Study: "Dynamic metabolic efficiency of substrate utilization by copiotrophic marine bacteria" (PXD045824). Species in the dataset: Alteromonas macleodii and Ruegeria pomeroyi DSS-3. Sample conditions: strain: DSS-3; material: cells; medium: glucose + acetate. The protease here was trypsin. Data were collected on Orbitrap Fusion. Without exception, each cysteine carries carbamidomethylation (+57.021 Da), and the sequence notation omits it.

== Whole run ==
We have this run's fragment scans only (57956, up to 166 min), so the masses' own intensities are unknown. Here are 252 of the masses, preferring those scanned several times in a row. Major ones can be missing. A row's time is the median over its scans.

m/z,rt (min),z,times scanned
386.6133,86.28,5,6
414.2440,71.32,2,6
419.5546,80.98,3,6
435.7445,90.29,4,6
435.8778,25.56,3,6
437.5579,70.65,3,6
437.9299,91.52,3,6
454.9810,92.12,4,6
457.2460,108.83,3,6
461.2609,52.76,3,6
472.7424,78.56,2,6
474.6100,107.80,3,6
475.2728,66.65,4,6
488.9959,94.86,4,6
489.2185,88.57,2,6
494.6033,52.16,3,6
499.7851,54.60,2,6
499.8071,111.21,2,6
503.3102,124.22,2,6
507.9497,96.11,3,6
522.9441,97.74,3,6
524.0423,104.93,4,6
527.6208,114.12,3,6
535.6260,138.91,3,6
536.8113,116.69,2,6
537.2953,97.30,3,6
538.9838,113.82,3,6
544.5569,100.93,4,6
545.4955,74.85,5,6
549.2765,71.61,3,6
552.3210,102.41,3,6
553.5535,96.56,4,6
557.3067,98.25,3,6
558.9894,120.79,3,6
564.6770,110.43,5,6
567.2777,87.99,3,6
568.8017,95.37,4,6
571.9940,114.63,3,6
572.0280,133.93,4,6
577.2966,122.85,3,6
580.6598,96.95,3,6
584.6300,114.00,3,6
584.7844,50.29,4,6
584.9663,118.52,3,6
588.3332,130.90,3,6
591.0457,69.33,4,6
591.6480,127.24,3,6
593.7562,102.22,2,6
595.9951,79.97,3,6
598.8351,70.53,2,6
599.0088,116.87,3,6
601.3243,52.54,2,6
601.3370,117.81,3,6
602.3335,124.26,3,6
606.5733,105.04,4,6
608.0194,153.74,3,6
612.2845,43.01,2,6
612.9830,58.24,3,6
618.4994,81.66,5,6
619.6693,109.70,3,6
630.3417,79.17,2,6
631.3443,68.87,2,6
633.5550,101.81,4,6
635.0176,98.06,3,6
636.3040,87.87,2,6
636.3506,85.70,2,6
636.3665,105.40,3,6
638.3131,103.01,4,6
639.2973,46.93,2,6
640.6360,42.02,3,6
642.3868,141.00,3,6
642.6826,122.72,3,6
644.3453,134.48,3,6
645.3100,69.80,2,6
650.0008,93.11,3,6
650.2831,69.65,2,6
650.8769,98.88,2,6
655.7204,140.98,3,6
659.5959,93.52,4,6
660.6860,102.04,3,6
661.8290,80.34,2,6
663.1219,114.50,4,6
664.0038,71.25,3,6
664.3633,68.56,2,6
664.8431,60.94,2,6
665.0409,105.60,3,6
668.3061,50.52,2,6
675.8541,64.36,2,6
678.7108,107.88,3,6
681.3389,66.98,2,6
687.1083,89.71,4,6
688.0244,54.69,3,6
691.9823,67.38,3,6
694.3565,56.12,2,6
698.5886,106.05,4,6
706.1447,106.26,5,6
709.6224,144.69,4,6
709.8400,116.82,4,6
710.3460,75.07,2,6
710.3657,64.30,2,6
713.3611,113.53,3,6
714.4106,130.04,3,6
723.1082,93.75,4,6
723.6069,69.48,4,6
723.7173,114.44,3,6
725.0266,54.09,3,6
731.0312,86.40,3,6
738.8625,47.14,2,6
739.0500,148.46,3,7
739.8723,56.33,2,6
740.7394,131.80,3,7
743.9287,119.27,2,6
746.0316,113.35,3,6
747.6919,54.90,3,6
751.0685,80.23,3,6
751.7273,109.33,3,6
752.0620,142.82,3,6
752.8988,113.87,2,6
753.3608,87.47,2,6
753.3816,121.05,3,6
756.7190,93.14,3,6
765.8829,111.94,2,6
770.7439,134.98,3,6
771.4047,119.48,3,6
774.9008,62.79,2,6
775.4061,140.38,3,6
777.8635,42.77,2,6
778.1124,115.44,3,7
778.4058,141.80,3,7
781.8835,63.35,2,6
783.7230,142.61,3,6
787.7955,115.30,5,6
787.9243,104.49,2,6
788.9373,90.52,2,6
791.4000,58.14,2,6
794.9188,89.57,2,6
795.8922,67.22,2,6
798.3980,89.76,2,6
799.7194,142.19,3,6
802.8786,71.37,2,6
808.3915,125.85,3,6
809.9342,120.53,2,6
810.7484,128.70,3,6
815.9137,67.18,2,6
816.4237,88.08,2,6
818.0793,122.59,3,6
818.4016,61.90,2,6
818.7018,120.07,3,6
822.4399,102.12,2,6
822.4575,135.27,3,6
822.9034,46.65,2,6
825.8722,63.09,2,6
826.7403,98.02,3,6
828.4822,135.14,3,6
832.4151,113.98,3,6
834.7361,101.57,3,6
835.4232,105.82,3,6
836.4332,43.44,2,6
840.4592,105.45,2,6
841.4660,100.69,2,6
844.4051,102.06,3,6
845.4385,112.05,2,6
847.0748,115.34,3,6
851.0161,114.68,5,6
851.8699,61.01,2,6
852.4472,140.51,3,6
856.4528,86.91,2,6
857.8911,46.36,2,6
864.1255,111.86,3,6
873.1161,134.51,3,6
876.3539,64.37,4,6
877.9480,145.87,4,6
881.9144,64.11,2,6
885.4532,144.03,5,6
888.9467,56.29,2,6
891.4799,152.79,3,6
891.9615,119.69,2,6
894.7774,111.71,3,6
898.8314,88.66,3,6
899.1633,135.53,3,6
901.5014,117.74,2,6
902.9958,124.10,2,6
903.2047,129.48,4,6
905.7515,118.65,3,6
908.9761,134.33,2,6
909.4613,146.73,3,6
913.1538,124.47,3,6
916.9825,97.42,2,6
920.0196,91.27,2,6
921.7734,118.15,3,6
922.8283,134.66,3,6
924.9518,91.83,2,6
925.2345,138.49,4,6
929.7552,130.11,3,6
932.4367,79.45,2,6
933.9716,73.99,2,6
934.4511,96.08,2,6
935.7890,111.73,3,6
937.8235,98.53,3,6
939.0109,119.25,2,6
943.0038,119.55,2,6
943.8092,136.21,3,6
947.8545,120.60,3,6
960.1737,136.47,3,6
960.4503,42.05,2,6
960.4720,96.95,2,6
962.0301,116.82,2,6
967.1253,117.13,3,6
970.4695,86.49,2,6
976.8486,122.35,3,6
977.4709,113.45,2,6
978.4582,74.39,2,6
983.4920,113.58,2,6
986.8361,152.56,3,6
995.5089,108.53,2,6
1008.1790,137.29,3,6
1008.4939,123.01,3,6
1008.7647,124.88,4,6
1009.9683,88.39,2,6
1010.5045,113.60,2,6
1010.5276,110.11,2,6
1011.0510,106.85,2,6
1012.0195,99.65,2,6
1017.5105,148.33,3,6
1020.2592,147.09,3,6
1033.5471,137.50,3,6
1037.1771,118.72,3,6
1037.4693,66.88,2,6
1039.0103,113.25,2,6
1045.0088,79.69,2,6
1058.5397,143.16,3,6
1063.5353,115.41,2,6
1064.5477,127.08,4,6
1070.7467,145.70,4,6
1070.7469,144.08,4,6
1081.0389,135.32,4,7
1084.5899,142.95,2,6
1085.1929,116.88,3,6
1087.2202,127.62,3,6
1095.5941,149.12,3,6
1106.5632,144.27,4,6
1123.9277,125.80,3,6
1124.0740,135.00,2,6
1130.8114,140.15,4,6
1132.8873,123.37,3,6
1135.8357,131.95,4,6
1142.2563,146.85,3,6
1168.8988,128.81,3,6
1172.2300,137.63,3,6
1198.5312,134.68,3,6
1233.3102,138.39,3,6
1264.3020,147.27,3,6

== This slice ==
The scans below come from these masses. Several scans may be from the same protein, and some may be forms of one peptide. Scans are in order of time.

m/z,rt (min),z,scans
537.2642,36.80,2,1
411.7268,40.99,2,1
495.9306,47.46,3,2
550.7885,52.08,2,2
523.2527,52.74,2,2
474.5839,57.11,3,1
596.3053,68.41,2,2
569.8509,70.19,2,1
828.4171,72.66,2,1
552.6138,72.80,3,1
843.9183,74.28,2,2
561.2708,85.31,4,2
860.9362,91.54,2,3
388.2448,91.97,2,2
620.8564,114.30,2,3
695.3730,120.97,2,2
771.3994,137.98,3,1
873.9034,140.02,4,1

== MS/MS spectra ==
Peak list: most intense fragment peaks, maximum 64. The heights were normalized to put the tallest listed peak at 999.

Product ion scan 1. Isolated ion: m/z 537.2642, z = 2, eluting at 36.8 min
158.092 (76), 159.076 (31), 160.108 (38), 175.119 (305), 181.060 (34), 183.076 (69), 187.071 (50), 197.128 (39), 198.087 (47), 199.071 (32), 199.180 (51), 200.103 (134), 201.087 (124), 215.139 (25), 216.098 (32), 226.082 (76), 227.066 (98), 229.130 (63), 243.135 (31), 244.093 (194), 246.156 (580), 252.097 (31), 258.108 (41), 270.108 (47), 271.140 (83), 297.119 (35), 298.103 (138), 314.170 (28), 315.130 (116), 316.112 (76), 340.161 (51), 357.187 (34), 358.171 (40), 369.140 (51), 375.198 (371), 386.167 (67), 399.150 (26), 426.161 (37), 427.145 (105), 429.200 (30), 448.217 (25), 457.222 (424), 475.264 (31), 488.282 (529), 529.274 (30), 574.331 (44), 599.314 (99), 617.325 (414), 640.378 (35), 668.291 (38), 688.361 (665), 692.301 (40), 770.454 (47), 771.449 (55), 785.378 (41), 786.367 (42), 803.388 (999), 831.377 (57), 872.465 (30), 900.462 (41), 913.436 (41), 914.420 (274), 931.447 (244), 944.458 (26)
Top hit: AAQDAEIEAR (99%)
Labelled peaks: 803.39 -> y(7); 688.36 -> y(6); 246.16 -> y(2); 488.28 -> y(4); 457.22 -> y(8)-H2O^2; 617.33 -> y(5); 375.20 -> y(3); 175.12 -> y(1); 914.42 -> y(8)-NH3; 931.45 -> y(8); 244.09 -> int(QD); 298.10 -> int(DAE-H2O); 200.10 -> int(AQ); 201.09 -> int(AE); 315.13 -> int(AQD); 599.31 -> y(5)-H2O; 271.14 -> b(3); 158.09 -> y(1)-NH3; 316.11 -> int(DAE); 183.08 -> int(AE-H2O); 386.17 -> b(4); 229.13 -> y(2)-NH3; 369.14 -> b(4)-NH3; 187.07 -> int(DA); 786.37 -> y(7)-NH3; 913.44 -> y(8)-H2O; 785.38 -> y(7)-H2O; 358.17 -> y(3)-NH3; 357.19 -> y(3)-H2O; 216.10 -> int(QD-CO); 243.14 -> int(EI); 159.08 -> int(DA-CO); 429.20 -> int(DAEI); 314.17 -> int(AEI); 215.14 -> int(EI-CO)

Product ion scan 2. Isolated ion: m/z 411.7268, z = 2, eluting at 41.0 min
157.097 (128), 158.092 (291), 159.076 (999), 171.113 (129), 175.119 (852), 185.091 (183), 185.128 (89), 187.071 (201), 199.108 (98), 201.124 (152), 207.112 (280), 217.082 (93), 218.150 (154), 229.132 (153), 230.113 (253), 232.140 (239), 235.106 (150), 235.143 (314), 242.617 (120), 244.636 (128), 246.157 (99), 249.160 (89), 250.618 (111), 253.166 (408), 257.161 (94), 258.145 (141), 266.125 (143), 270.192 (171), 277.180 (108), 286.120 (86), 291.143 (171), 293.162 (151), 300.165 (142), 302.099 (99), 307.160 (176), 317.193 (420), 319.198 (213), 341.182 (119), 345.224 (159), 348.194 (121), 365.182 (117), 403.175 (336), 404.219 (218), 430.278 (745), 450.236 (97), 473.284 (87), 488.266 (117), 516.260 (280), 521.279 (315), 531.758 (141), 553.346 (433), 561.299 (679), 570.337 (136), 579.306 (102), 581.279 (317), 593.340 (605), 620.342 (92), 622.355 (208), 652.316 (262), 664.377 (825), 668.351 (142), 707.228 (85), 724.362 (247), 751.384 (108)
Top hit: SAAYLAAR (99%)
Labelled peaks: 159.08 -> b(2); 175.12 -> y(1); 664.38 -> y(6); 430.28 -> y(4); 593.34 -> y(5); 317.19 -> y(3); 158.09 -> y(1)-NH3; 230.11 -> b(3); 229.13 -> y(2)-NH3; 300.17 -> y(3)-NH3; 348.19 -> int(AYL); 246.16 -> y(2)
Looks chimeric with: VKPSPTVAMTAK, charge 3, m/z 410.57; its peaks: 218.15 -> y(2); 319.20 -> y(3); 450.24 -> y(4); 521.28 -> y(5); 620.34 -> y(6)

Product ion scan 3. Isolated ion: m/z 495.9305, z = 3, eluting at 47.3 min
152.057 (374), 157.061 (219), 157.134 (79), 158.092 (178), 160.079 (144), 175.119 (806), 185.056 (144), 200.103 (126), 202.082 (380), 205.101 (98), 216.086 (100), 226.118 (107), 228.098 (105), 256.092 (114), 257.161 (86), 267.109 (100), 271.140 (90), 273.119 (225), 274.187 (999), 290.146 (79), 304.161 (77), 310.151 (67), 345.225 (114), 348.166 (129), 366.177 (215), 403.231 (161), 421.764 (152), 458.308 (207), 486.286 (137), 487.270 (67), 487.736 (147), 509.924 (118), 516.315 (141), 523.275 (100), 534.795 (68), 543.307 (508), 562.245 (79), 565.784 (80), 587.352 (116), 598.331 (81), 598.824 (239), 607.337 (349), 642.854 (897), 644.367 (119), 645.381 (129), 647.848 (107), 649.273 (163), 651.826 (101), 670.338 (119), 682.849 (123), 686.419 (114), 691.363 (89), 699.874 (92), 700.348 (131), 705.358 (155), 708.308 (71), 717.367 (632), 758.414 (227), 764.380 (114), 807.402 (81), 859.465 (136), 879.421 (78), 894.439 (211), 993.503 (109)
Top hit: SNAQNERVEIAVR (99%)
Labelled peaks: 274.19 -> y(2); 642.85 -> y(11)^2; 175.12 -> y(1); 543.31 -> y(9)^2; 202.08 -> b(2); 607.34 -> y(10)^2; 598.82 -> y(10)-NH3^2; 273.12 -> b(3); 458.31 -> y(4); 158.09 -> y(1)-NH3; 421.76 -> y(7)^2; 185.06 -> b(2)-NH3; 486.29 -> y(8)^2; 200.10 -> int(AQ); 587.35 -> y(5); 256.09 -> b(3)-NH3; 345.23 -> y(3); 686.42 -> y(6); 699.87 -> y(12)^2; 691.36 -> y(12)-NH3^2; 257.16 -> y(2)-NH3; 598.33 -> y(10)-H2O^2; 534.80 -> y(9)-NH3^2
Looks chimeric with: AAQALPQTAHVSHFGHGPR, charge 4, m/z 496.26; its peaks: 271.14 -> b(3); 523.28 -> y(5); 670.34 -> y(6); 807.40 -> y(7); 894.44 -> y(8); 993.50 -> y(9)

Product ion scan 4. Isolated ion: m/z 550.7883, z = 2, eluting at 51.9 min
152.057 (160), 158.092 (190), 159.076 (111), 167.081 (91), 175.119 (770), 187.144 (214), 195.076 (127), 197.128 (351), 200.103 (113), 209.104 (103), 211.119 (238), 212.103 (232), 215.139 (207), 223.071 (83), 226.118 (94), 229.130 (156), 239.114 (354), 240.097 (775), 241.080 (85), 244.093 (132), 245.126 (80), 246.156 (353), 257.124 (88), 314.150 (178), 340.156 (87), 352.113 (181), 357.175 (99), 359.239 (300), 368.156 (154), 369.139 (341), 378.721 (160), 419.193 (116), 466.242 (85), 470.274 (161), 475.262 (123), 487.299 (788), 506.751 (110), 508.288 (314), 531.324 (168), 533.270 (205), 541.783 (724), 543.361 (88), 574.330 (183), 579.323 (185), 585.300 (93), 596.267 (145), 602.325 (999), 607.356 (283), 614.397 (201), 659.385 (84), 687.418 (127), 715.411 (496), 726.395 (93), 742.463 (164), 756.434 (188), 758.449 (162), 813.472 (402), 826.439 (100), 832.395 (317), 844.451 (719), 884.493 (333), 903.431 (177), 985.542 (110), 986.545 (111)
Top hit: QQEIDQLAR (99%)
Labelled peaks: 602.33 -> y(5); 487.30 -> y(4); 240.10 -> b(2)-NH3; 175.12 -> y(1); 541.78 -> precursor-H2O^2; 844.45 -> y(7); 715.41 -> y(6); 239.11 -> b(2)-H2O; 246.16 -> y(2); 369.14 -> b(3)-NH3; 359.24 -> y(3); 158.09 -> y(1)-NH3; 470.27 -> y(4)-NH3; 229.13 -> a(2); 368.16 -> b(3)-H2O; 596.27 -> b(5)-H2O; 244.09 -> int(DQ); 826.44 -> y(7)-H2O; 357.18 -> int(IDQ); 585.30 -> y(5)-NH3; 257.12 -> b(2)
Looks chimeric with: ITAGPQTLAAR, charge 2, m/z 549.82; its peaks: 215.14 -> b(2); 531.32 -> y(5); 659.39 -> y(6); 756.43 -> y(7); 884.49 -> y(9); 985.54 -> y(10)

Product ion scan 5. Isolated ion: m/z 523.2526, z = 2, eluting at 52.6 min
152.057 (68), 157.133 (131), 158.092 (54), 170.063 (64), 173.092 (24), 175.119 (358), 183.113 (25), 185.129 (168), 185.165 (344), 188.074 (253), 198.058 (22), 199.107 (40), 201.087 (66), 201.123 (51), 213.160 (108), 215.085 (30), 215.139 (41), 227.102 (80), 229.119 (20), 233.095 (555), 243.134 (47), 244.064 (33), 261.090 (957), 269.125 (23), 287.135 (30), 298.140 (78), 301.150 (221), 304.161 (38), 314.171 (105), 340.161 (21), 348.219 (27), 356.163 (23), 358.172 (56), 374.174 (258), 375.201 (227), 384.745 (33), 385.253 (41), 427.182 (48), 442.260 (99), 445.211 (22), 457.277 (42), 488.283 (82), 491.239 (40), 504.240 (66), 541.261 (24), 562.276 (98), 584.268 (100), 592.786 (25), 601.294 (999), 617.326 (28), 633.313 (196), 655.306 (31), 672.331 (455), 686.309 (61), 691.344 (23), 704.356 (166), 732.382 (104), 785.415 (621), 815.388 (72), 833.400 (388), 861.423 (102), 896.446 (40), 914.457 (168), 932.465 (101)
Top hit: MELAPEAER (99%)
Labelled peaks: 601.29 -> y(5); 261.09 -> b(2); 785.42 -> y(7); 233.10 -> a(2); 672.33 -> y(6); 175.12 -> y(1); 374.17 -> b(3); 375.20 -> y(3); 301.15 -> y(5)^2; 185.13 -> int(LA); 914.46 -> y(8); 157.13 -> int(LA-CO); 314.17 -> int(ELA); 584.27 -> y(5)-NH3; 227.10 -> int(PE); 298.14 -> int(APE); 201.09 -> int(EA); 504.24 -> y(4); 358.17 -> y(3)-NH3; 158.09 -> y(1)-NH3; 427.18 -> int(PEAE); 243.13 -> int(EL); 215.14 -> int(EL-CO); 199.11 -> int(PE-CO); 896.45 -> y(8)-H2O; 304.16 -> y(2); 655.31 -> y(6)-NH3; 287.14 -> y(2)-NH3; 173.09 -> int(EA-CO); 356.16 -> b(3)-H2O; 445.21 -> b(4)

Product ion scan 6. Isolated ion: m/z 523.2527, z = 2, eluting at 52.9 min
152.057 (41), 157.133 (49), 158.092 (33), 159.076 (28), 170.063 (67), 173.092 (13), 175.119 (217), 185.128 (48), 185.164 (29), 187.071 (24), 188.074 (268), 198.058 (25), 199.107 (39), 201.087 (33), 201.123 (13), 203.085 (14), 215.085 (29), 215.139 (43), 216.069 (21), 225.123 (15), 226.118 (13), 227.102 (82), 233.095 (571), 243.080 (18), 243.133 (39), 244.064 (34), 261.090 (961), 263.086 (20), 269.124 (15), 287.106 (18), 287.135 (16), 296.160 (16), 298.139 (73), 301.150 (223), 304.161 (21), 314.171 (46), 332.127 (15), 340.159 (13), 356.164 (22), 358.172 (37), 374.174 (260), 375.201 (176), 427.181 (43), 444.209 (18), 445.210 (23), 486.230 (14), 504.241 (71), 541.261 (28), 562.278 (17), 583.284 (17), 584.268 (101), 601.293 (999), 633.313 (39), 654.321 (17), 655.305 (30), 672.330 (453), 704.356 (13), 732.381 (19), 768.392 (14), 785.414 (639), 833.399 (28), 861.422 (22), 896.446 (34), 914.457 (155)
Same precursor as scan 5 and at about the same time. Recurring here: scan 5's y(2), y(3), y(4), y(5), y(5)^2, y(6), y(7) and y(8).
Top hit: MELAPEAER (99%)
Labelled peaks: 601.29 -> y(5); 261.09 -> b(2); 785.41 -> y(7); 233.10 -> a(2); 672.33 -> y(6); 374.17 -> b(3); 301.15 -> y(5)^2; 175.12 -> y(1); 375.20 -> y(3); 914.46 -> y(8); 584.27 -> y(5)-NH3; 227.10 -> int(PE); 298.14 -> int(APE); 504.24 -> y(4); 157.13 -> int(LA-CO); 185.13 -> int(LA); 314.17 -> int(ELA); 427.18 -> int(PEAE); 215.14 -> int(EL-CO); 243.13 -> int(EL); 199.11 -> int(PE-CO); 358.17 -> y(3)-NH3; 896.45 -> y(8)-H2O; 158.09 -> y(1)-NH3; 201.09 -> int(EA); 655.31 -> y(6)-NH3; 445.21 -> b(4); 356.16 -> b(3)-H2O; 304.16 -> y(2); 243.08 -> b(2)-H2O; 654.32 -> y(6)-H2O; 583.28 -> y(5)-H2O; 296.16 -> int(ELA-H2O); 287.14 -> y(2)-NH3; 225.12 -> int(EL-H2O); 486.23 -> y(4)-H2O; 768.39 -> y(7)-NH3; 173.09 -> int(EA-CO)

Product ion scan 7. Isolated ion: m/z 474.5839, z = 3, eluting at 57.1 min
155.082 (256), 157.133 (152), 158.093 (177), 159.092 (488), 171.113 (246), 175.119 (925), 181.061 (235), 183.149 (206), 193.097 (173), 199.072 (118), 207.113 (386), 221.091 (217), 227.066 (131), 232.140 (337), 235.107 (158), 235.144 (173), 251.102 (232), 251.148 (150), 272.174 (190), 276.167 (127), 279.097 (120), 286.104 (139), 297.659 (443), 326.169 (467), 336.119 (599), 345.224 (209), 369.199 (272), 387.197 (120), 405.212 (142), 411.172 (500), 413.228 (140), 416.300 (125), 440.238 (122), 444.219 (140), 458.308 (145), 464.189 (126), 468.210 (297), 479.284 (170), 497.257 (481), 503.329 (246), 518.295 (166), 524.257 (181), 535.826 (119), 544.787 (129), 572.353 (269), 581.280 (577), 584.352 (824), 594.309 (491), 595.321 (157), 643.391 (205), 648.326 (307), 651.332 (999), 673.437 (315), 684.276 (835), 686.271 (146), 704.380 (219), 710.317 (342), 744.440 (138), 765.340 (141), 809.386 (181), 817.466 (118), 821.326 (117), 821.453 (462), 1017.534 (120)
Top hit: unassigned

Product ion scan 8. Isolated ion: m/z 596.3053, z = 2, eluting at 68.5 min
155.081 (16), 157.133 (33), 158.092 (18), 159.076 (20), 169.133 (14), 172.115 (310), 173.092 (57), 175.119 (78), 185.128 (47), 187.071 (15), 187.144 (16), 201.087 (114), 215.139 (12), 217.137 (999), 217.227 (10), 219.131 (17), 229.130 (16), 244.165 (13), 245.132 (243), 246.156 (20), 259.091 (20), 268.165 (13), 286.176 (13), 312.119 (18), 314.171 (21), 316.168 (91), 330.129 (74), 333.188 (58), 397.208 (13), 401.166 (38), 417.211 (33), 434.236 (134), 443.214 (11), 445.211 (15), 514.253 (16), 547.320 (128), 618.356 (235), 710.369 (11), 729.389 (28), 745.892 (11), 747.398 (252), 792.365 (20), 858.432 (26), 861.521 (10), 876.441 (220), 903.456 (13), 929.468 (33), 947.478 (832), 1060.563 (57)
Top hit: MIAEEALTSAR (99%)
Labelled peaks: 217.14 -> a(2); 947.48 -> y(9); 747.40 -> y(7); 245.13 -> b(2); 618.36 -> y(6); 876.44 -> y(8); 434.24 -> y(4); 547.32 -> y(5); 201.09 -> int(AE); 316.17 -> b(3); 175.12 -> y(1); 330.13 -> int(AEE); 333.19 -> y(3); 1060.56 -> y(10); 173.09 -> int(AE-CO); 185.13 -> int(IA); 401.17 -> int(AEEA); 929.47 -> y(9)-H2O; 157.13 -> int(IA-CO); 417.21 -> y(4)-NH3; 729.39 -> y(7)-H2O; 858.43 -> y(8)-H2O; 314.17 -> int(IAE); 159.08 -> int(SA); 259.09 -> int(EE); 246.16 -> y(2); 158.09 -> y(1)-NH3; 312.12 -> int(AEE-H2O); 229.13 -> y(2)-NH3; 187.14 -> int(LT-CO); 445.21 -> b(4); 268.17 -> int(ALT-H2O); 286.18 -> int(ALT); 215.14 -> int(LT); 443.21 -> int(IAEE)

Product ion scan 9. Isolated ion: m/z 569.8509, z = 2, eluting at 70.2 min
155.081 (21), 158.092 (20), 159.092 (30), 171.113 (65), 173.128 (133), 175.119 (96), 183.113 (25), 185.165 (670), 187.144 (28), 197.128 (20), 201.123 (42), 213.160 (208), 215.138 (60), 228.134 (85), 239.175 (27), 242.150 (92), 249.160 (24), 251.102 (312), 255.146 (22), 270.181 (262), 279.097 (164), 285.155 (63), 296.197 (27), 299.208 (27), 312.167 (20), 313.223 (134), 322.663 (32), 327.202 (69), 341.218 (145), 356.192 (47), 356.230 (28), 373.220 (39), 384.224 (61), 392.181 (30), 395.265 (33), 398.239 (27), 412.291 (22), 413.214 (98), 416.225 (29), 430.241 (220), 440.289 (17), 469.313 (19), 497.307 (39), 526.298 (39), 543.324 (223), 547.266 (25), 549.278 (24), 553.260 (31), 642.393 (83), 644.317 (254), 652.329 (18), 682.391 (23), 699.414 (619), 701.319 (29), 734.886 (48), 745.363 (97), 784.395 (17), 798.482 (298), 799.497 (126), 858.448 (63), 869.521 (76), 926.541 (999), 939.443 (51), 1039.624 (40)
Top hit: VIGAVGVIGPTR (99%)
Labelled peaks: 926.54 -> y(10); 185.17 -> a(2); 699.41 -> y(7); 798.48 -> y(8); 270.18 -> b(3); 543.32 -> y(5); 430.24 -> y(4); 213.16 -> b(2); 341.22 -> b(4); 313.22 -> a(4); 413.21 -> y(4)-NH3; 175.12 -> y(1); 242.15 -> int(IGA); 228.13 -> int(GAV); 642.39 -> y(6); 869.52 -> y(9); 327.20 -> int(AVGV); 171.11 -> int(IG); 285.16 -> int(GAVG); 356.19 -> y(3)-NH3; 1039.62 -> y(11); 526.30 -> y(5)-NH3; 373.22 -> y(3); 497.31 -> b(6); 682.39 -> y(7)-NH3; 412.29 -> a(5); 155.08 -> int(GP); 158.09 -> y(1)-NH3; 469.31 -> a(6); 440.29 -> b(5)
Looks chimeric with: DYLTPMSGPR, charge 2, m/z 568.77; its peaks: 279.10 -> b(2); 392.18 -> b(3); 416.23 -> y(4); 547.27 -> y(5); 644.32 -> y(6); 745.36 -> y(7); 858.45 -> y(8)

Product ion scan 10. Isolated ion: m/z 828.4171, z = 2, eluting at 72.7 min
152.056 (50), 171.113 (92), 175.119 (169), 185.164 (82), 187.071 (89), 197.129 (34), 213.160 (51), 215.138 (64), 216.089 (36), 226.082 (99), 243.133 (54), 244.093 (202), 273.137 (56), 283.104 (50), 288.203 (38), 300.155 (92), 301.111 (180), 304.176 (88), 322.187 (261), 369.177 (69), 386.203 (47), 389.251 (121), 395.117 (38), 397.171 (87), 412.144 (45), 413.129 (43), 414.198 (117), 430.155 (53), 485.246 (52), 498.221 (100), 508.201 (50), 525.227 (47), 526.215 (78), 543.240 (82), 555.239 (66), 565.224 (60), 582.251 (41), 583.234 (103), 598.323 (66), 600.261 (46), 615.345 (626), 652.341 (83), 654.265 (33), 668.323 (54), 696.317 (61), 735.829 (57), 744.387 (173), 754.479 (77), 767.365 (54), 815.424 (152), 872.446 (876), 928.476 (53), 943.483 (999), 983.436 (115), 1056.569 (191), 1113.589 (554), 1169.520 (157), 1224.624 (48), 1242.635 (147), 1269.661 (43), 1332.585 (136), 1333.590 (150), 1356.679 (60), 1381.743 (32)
Top hit: LGENEGLAGAEPETLR (99%)
Labelled peaks: 943.48 -> y(9); 872.45 -> y(8); 615.35 -> y(5); 1113.59 -> y(11); 244.09 -> int(EN); 1056.57 -> y(10); 301.11 -> int(GEN); 744.39 -> y(6); 175.12 -> y(1); 815.42 -> y(7); 1242.64 -> y(12); 389.25 -> y(3); 414.20 -> b(4); 583.23 -> b(6)-NH3; 226.08 -> int(EN-H2O); 300.16 -> b(3); 171.11 -> b(2); 187.07 -> int(GE); 397.17 -> b(4)-NH3; 543.24 -> b(5); 526.22 -> b(5)-NH3; 598.32 -> y(5)-NH3; 215.14 -> int(TL); 696.32 -> b(7)-NH3; 1356.68 -> y(13); 430.16 -> int(GENE); 283.10 -> int(GEN-H2O); 1224.62 -> y(12)-H2O; 386.20 -> a(4); 525.23 -> b(5)-H2O; 600.26 -> b(6); 582.25 -> b(6)-H2O; 288.20 -> y(2); 197.13 -> int(TL-H2O)
Looks chimeric with: ALHYWSEDQSVYR, charge 2, m/z 827.38; its peaks: 322.19 -> b(3); 652.34 -> y(5); 767.37 -> y(6); 983.44 -> y(8); 1169.52 -> y(9); 1332.59 -> y(10)

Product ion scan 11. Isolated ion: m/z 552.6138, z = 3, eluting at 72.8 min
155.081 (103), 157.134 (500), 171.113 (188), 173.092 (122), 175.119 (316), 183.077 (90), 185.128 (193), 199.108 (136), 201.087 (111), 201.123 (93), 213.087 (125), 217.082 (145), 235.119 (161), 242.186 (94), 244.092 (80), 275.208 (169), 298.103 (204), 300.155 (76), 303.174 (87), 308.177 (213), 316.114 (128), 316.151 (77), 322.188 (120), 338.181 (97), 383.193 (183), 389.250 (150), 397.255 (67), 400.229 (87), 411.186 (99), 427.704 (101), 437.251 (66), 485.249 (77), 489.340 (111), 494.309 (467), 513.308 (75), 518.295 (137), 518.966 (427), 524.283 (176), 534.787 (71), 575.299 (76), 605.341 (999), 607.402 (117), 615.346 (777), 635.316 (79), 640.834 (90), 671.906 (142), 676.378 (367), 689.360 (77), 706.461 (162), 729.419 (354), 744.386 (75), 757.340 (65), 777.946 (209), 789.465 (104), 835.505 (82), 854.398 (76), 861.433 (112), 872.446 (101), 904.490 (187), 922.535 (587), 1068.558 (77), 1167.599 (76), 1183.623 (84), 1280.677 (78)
Same neutral mass as scan 10, in a different charge state and at about the same time. Shared peaks include that scan's b(2), b(3), y(1), y(3), y(5), y(6) and y(8).
Top hit: LGENEGLAGAEPETLR (99%)
Labelled peaks: 615.35 -> y(5); 175.12 -> y(1); 308.18 -> y(5)^2; 171.11 -> b(2); 389.25 -> y(3); 518.30 -> y(4); 872.45 -> y(8); 300.16 -> b(3); 744.39 -> y(6)
Looks chimeric with: ALHYWSEDQSVYR, charge 3, m/z 551.93; its peaks: 185.13 -> b(2); 322.19 -> b(3); 338.18 -> y(2); 437.25 -> y(3); 485.25 -> b(4); 524.28 -> y(4)

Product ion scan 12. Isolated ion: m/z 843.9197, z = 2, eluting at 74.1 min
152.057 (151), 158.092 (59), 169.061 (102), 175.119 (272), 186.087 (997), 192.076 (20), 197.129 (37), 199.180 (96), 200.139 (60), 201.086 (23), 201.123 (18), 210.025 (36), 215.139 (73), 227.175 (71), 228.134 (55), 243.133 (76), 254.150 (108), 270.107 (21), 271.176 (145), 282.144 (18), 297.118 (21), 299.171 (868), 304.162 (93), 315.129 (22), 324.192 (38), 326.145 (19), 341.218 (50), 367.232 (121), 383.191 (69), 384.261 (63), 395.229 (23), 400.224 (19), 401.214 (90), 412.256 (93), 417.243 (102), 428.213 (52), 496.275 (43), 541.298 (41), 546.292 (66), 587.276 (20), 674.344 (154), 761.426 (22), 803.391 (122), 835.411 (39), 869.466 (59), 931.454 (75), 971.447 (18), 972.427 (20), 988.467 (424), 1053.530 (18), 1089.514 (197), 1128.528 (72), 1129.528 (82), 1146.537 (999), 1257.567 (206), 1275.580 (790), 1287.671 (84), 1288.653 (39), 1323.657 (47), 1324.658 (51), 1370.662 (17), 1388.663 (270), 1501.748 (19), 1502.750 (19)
Top hit: ANLLEGTGQEQELER (99%)
Labelled peaks: 1146.54 -> y(10); 186.09 -> b(2); 299.17 -> b(3); 1275.58 -> y(11); 988.47 -> y(8); 175.12 -> y(1); 1388.66 -> y(12); 1257.57 -> y(11)-H2O; 1089.51 -> y(9); 674.34 -> y(5); 271.18 -> a(3); 803.39 -> y(6); 169.06 -> b(2)-NH3; 417.24 -> y(3); 199.18 -> int(LL-CO); 412.26 -> b(4); 304.16 -> y(2); 1129.53 -> y(10)-H2O+i; 243.13 -> int(LE); 931.45 -> y(7); 215.14 -> int(LE-CO); 1128.53 -> y(10)-H2O; 227.18 -> int(LL); 546.29 -> y(4); 384.26 -> a(4); 200.14 -> int(NL-CO); 158.09 -> a(2); 228.13 -> int(NL); 341.22 -> int(NLL); 541.30 -> b(5); 835.41 -> precursor-NH3^2; 395.23 -> b(4)-NH3; 315.13 -> int(GQE); 297.12 -> int(GQE-H2O); 1502.75 -> y(13)+i; 1501.75 -> y(13); 282.14 -> b(3)-NH3; 971.45 -> y(8)-NH3; 1370.66 -> y(12)-H2O

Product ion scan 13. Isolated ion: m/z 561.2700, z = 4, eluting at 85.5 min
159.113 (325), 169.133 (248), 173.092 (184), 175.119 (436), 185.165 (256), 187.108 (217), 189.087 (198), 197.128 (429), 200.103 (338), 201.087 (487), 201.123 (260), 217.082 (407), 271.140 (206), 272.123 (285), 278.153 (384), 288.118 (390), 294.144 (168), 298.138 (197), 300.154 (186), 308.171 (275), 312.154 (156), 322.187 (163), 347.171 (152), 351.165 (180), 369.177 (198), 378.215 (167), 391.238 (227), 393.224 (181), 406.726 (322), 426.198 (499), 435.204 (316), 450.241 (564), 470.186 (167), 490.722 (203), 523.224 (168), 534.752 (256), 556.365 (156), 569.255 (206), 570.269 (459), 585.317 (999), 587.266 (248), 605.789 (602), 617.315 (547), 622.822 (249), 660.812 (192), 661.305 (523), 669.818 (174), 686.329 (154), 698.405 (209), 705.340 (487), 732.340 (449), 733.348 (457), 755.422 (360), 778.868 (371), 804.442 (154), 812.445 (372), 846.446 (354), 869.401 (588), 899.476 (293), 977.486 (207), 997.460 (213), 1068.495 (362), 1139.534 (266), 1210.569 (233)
Top hit: VSEAAEVFAQAAAQHDSHAFR (99%)
Labelled peaks: 605.79 -> y(11)^2; 869.40 -> y(7); 617.32 -> y(5); 661.31 -> y(12)-NH3^2; 426.20 -> y(7)-H2O^2; 201.09 -> int(EA); 705.34 -> y(13)^2; 570.27 -> y(10)^2; 732.34 -> y(6); 175.12 -> y(1); 217.08 -> int(SE); 288.12 -> int(SEA); 778.87 -> y(14)^2; 1068.50 -> y(9); 200.10 -> int(AQ); 159.11 -> a(2); 435.20 -> y(7)^2; 272.12 -> int(EAA); 1139.53 -> y(10); 534.75 -> y(9)^2; 587.27 -> b(6); 1210.57 -> y(11); 187.11 -> b(2); 997.46 -> y(8); 271.14 -> int(AQA); 569.26 -> b(6)-H2O; 490.72 -> y(8)-NH3^2; 369.18 -> b(4)-H2O; 189.09 -> int(SE-CO); 298.14 -> b(3)-H2O; 660.81 -> y(12)-H2O^2; 300.15 -> y(5)-H2O^2; 173.09 -> int(EA-CO); 393.22 -> y(3); 669.82 -> y(12)^2; 322.19 -> y(2); 686.33 -> b(7); 347.17 -> int(FAQ)

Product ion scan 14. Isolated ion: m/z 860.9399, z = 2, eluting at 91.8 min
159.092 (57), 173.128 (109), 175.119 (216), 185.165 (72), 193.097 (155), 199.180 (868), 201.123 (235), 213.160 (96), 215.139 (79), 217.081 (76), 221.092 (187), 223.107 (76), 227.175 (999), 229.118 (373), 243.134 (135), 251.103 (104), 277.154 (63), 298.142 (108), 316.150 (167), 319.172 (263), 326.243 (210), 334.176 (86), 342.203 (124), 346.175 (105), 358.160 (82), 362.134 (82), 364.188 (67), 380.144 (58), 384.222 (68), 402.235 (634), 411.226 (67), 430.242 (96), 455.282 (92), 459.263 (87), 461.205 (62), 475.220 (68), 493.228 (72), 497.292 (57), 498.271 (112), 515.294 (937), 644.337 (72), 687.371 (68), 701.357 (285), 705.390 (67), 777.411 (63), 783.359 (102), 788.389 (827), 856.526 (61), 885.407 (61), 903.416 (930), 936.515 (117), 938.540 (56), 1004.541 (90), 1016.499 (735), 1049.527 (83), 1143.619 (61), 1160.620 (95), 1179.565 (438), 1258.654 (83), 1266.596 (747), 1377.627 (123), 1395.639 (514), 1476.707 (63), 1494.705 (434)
Top hit: LIVESYLDSGEPVGSR (99%)
Labelled peaks: 227.18 -> b(2); 515.29 -> y(5); 903.42 -> y(9); 199.18 -> a(2); 788.39 -> y(8); 1266.60 -> y(12); 1016.50 -> y(10); 1395.64 -> y(13); 1179.57 -> y(11); 1494.71 -> y(14); 229.12 -> int(VE); 701.36 -> y(7); 319.17 -> y(3); 201.12 -> int(VE-CO); 175.12 -> y(1); 326.24 -> b(3); 316.15 -> int(VES); 342.20 -> int(IVE); 1377.63 -> y(13)-H2O; 498.27 -> y(5)-NH3; 298.14 -> int(VES-H2O); 346.18 -> int(SYL-H2O); 251.10 -> int(SY); 213.16 -> int(IV); 455.28 -> b(4); 362.13 -> int(ESY-H2O); 223.11 -> int(SY-CO); 217.08 -> int(ES); 493.23 -> int(ESYL); 185.17 -> int(IV-CO); 644.34 -> y(6); 687.37 -> b(6)-H2O; 364.19 -> int(SYL); 1476.71 -> y(14)-H2O; 277.15 -> int(YL); 885.41 -> y(9)-H2O; 380.14 -> int(ESY)
Looks chimeric with: GYLEDGTEVEIIPSAK, charge 2, m/z 860.93; its peaks: 221.09 -> b(2); 334.18 -> b(3); 402.24 -> y(4); 1143.62 -> y(11); 1258.65 -> y(12)

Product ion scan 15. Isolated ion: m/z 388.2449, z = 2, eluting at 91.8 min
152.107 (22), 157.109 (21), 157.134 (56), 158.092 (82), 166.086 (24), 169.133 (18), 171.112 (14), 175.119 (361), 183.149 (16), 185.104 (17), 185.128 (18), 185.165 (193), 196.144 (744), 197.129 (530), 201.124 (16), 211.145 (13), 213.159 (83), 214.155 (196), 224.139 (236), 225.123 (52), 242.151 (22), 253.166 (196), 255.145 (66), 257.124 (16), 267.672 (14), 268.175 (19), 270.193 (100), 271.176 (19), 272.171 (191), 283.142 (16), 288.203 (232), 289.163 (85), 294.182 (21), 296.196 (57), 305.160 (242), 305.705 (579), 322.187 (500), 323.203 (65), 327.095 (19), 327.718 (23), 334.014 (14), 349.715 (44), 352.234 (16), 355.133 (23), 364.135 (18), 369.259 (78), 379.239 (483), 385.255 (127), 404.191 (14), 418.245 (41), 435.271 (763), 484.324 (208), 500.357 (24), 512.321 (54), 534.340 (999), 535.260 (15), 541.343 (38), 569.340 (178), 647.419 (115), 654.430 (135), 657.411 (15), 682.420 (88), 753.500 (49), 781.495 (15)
Top hit: VLAGLFR (75%) / other (25%)
Labelled peaks: 435.27 -> y(3); 322.19 -> y(2); 379.24 -> precursor-H2O^2; 175.12 -> y(1); 305.16 -> y(2)-NH3; 185.17 -> a(2); 213.16 -> b(2); 158.09 -> y(1)-NH3; 323.20 -> b(4)-H2O; 418.25 -> y(3)-NH3; 242.15 -> int(LAG); 157.11 -> y(1)-H2O

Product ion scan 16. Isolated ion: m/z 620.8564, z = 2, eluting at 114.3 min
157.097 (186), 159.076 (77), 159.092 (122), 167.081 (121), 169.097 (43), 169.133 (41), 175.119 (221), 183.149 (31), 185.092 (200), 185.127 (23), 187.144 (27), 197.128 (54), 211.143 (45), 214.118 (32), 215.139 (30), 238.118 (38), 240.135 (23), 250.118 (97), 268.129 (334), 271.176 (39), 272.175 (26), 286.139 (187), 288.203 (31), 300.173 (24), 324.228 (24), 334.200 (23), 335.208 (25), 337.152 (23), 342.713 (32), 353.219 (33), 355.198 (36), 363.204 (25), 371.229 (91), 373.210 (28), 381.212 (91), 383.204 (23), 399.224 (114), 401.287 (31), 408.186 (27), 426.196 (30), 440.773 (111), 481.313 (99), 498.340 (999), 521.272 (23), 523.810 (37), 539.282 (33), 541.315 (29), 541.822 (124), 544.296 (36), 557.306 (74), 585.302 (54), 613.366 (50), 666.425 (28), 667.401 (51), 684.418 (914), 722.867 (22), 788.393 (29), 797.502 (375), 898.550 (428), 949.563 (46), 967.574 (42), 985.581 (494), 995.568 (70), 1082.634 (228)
Top hit: ASPSTLWPLLR (99%)
Labelled peaks: 498.34 -> y(4); 684.42 -> y(5); 985.58 -> y(8); 898.55 -> y(7); 797.50 -> y(6); 268.13 -> int(PST-H2O); 1082.63 -> y(9); 175.12 -> y(1); 185.09 -> int(SP); 286.14 -> int(PST); 157.10 -> int(SP-CO); 541.82 -> y(9)^2; 159.09 -> W immonium; 167.08 -> int(SP-H2O); 399.22 -> int(PSTL); 440.77 -> y(7)-H2O^2; 481.31 -> y(4)-NH3; 159.08 -> b(2); 585.30 -> int(PSTLW); 197.13 -> int(TL-H2O); 211.14 -> int(PL); 967.57 -> y(8)-H2O; 271.18 -> y(2)-NH3; 238.12 -> b(3)-H2O; 539.28 -> b(6)-H2O; 342.71 -> y(5)^2; 288.20 -> y(2); 183.15 -> int(PL-CO); 401.29 -> y(3); 215.14 -> int(TL); 426.20 -> b(5)-H2O; 187.14 -> int(TL-CO); 324.23 -> int(PLL); 334.20 -> y(5)-NH3^2

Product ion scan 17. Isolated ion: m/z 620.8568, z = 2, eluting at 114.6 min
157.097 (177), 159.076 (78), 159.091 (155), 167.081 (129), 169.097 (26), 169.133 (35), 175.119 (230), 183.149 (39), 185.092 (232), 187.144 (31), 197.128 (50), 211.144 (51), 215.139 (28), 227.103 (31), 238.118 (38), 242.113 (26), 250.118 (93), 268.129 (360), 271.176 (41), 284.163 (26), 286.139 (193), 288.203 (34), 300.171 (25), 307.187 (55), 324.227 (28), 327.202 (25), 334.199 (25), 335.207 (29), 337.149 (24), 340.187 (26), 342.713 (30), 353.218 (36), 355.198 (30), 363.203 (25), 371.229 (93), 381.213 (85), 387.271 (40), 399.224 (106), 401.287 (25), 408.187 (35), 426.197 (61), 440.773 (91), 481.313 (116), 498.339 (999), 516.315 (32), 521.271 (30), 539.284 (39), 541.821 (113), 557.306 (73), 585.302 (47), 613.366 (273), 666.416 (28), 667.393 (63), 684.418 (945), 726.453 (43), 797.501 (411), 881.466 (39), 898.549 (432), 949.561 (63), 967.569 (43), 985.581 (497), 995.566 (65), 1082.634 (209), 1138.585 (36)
Same precursor as scan 16 and at about the same time. Recurring here: that scan's y(4), y(5), y(5)^2, y(6), y(7), y(8), y(9) and y(9)^2.
Top hit: ASPSTLWPLLR (99%)
Labelled peaks: 498.34 -> y(4); 684.42 -> y(5); 985.58 -> y(8); 898.55 -> y(7); 797.50 -> y(6); 268.13 -> int(PST-H2O); 185.09 -> int(SP); 175.12 -> y(1); 1082.63 -> y(9); 286.14 -> int(PST); 157.10 -> int(SP-CO); 159.09 -> W immonium; 167.08 -> int(SP-H2O); 481.31 -> y(4)-NH3; 541.82 -> y(9)^2; 399.22 -> int(PSTL); 440.77 -> y(7)-H2O^2; 159.08 -> b(2); 667.39 -> y(5)-NH3; 426.20 -> b(5)-H2O; 211.14 -> int(PL); 197.13 -> int(TL-H2O); 585.30 -> int(PSTLW); 967.57 -> y(8)-H2O; 271.18 -> y(2)-NH3; 183.15 -> int(PL-CO); 539.28 -> b(6)-H2O; 238.12 -> b(3)-H2O; 288.20 -> y(2); 187.14 -> int(TL-CO); 342.71 -> y(5)^2; 215.14 -> int(TL); 324.23 -> int(PLL); 401.29 -> y(3); 334.20 -> y(5)-NH3^2; 300.17 -> int(LW)

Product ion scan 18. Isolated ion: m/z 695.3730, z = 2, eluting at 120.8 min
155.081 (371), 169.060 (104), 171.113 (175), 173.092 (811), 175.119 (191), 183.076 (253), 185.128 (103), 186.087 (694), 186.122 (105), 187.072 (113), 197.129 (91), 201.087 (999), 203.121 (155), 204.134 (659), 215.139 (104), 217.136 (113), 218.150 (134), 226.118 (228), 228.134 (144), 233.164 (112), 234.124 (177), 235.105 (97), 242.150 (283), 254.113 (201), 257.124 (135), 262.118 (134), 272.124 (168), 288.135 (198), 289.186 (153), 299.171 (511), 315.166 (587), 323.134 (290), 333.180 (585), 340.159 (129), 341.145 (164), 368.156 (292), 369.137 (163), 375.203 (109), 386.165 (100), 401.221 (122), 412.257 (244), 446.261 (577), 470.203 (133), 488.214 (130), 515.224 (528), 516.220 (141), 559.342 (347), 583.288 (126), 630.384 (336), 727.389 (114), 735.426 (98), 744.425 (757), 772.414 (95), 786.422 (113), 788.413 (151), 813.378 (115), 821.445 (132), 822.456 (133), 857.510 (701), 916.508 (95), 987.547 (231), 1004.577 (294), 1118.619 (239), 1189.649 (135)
Top hit: EAANFLNALIEGK (99%)
Labelled peaks: 201.09 -> b(2); 173.09 -> a(2); 744.43 -> y(7); 857.51 -> y(8); 186.09 -> int(AN); 204.13 -> y(2); 315.17 -> y(3)-H2O; 333.18 -> y(3); 446.26 -> y(4); 515.22 -> b(5)-H2O; 299.17 -> int(LNA); 559.34 -> y(5); 630.38 -> y(6); 1004.58 -> y(9); 368.16 -> b(4)-H2O; 183.08 -> b(2)-H2O; 412.26 -> int(LNAL); 1118.62 -> y(10); 987.55 -> y(9)-NH3; 254.11 -> b(3)-H2O; 234.12 -> int(NF-CO); 272.12 -> b(3); 369.14 -> b(4)-NH3; 228.13 -> int(LN); 257.12 -> int(AAN); 1189.65 -> y(11); 262.12 -> int(NF); 187.07 -> int(EG); 375.20 -> int(NFL); 186.12 -> y(2)-H2O; 169.06 -> int(EG-H2O); 185.13 -> int(AL); 386.17 -> b(4)

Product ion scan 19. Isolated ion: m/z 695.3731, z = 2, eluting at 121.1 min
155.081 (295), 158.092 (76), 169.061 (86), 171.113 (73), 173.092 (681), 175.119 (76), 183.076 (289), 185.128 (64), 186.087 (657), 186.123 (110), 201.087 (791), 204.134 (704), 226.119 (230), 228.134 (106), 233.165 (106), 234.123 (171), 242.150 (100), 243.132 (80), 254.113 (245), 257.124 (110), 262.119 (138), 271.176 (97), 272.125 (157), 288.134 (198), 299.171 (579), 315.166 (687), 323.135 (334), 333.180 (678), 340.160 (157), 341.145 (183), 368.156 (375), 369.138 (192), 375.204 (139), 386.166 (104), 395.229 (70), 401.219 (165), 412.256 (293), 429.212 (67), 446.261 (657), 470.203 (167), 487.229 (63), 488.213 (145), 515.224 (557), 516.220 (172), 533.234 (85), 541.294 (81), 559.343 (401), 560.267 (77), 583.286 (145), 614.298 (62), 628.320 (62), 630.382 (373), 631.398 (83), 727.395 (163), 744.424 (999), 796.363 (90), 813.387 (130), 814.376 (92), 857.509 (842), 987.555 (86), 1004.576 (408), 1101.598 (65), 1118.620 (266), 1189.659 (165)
The same precursor as scan 18 and at about the same time. The peaks in common include that scan's y(4), y(5), y(6), y(7), y(8), y(9), y(10) and y(11).
Top hit: EAANFLNALIEGK (99%)
Labelled peaks: 744.42 -> y(7); 857.51 -> y(8); 201.09 -> b(2); 204.13 -> y(2); 315.17 -> y(3)-H2O; 173.09 -> a(2); 333.18 -> y(3); 186.09 -> int(AN); 446.26 -> y(4); 299.17 -> int(LNA); 515.22 -> b(5)-H2O; 1004.58 -> y(9); 559.34 -> y(5); 368.16 -> b(4)-H2O; 630.38 -> y(6); 412.26 -> int(LNAL); 183.08 -> b(2)-H2O; 1118.62 -> y(10); 254.11 -> b(3)-H2O; 369.14 -> b(4)-NH3; 234.12 -> int(NF-CO); 1189.66 -> y(11); 727.40 -> y(7)-NH3; 272.13 -> b(3); 375.20 -> int(NFL); 262.12 -> int(NF); 813.39 -> b(8)-H2O; 186.12 -> y(2)-H2O; 257.12 -> int(AAN); 228.13 -> int(LN); 386.17 -> b(4); 814.38 -> b(8)-NH3; 987.56 -> y(9)-NH3; 533.23 -> b(5); 243.13 -> int(IE); 158.09 -> int(AN-CO); 1101.60 -> y(10)-NH3; 185.13 -> int(AL)

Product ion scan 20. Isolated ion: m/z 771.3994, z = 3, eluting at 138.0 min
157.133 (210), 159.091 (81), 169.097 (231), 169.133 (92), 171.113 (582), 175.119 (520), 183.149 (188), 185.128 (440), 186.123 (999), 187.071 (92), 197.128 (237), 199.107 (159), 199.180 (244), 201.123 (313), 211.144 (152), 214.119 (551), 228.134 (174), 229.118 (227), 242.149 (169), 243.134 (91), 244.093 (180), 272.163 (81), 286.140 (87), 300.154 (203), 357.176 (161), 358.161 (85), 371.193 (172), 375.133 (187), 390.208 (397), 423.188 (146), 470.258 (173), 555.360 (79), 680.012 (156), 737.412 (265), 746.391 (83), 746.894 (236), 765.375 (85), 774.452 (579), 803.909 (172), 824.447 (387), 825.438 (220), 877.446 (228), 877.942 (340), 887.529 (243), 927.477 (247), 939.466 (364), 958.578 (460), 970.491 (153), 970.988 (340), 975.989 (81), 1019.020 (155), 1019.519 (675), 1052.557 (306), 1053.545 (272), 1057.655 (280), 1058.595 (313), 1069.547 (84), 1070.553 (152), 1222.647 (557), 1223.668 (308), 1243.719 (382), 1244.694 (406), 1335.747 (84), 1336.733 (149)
Top hit: NVMQDLEFLGLLDSPHISAGR (90%)
Labelled peaks: 186.12 -> a(2); 1222.65 -> y(12); 214.12 -> b(2); 175.12 -> y(1); 390.21 -> y(4); 824.45 -> y(8); 939.47 -> y(9); 1052.56 -> y(10); 737.41 -> y(7); 375.13 -> int(MQD); 357.18 -> int(QDL); 358.16 -> int(DLE); 1069.55 -> b(20)^2; 1335.75 -> y(13); 975.99 -> y(18)-NH3^2; 272.16 -> int(ISA)

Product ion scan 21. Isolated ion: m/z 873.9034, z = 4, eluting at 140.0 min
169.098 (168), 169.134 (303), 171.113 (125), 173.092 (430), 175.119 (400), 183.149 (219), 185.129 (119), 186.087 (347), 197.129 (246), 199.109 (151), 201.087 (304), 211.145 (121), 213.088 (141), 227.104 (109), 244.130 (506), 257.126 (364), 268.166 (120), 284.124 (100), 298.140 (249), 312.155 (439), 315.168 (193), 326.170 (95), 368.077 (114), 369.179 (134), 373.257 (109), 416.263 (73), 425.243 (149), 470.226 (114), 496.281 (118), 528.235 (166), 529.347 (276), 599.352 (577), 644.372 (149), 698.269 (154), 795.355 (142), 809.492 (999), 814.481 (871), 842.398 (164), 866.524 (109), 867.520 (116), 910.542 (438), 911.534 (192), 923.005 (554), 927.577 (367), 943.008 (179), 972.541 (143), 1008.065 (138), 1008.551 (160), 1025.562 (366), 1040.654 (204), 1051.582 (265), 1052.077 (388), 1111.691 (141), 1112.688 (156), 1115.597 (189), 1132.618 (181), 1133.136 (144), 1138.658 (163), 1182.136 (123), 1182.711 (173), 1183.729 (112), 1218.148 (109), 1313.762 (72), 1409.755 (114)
Top hit: no peptide assigned

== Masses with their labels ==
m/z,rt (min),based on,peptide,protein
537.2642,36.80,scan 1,AAQDAEIEAR,DUF4139 domain-containing protein (Q5LM51)
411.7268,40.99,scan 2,SAAYLAAR,DUF4139 domain-containing protein (Q5LM51)
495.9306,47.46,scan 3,SNAQNERVEIAVR,DUF4139 domain-containing protein (Q5LM51)
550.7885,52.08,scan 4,QQEIDQLAR,hrcA
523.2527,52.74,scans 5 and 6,MELAPEAER,DUF4139 domain-containing protein (Q5LM51)
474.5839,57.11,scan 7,unknown,-
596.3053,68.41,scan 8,MIAEEALTSAR,DUF4139 domain-containing protein (Q5LM51)
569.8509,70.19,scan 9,VIGAVGVIGPTR,hrcA
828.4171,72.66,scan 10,LGENEGLAGAEPETLR,DUF4139 domain-containing protein (Q5LM51)
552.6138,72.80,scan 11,LGENEGLAGAEPETLR,DUF4139 domain-containing protein (Q5LM51)
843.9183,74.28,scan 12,ANLLEGTGQEQELER,hrcA
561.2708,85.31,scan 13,VSEAAEVFAQAAAQHDSHAFR,DUF4139 domain-containing protein (Q5LM51)
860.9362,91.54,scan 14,LIVESYLDSGEPVGSR,hrcA
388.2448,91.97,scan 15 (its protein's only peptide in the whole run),VLAGLFR (uncertain),"Alpha/beta hydrolase (A0A9Q3WIZ4), if the peptide is right (rests on one peptide)"
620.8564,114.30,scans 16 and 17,ASPSTLWPLLR,DUF4139 domain-containing protein (Q5LM51)
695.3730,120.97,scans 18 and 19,EAANFLNALIEGK,hrcA
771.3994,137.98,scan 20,NVMQDLEFLGLLDSPHISAGR,hrcA
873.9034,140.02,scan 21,unknown,-

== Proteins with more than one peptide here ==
- Scans 1, 2, 3, 5, 6, 8, 10, 11, 13, 16 and 17: 8 peptides of DUF4139 domain-containing protein (SPO3713, Q5LM51). These scans cover residues 112-119, 156-171, 176-196, 302-312, 377-397, 468-480 and 529-537 of its 554 residues.
- Scans 4, 9, 12, 14, 18, 19 and 20: 6 peptides of Heat-inducible transcription repressor HrcA (hrcA, Q5LWF5). These scans cover residues 21-36, 53-73, 184-196, 213-221, 247-261 and 318-329 of its 354 residues.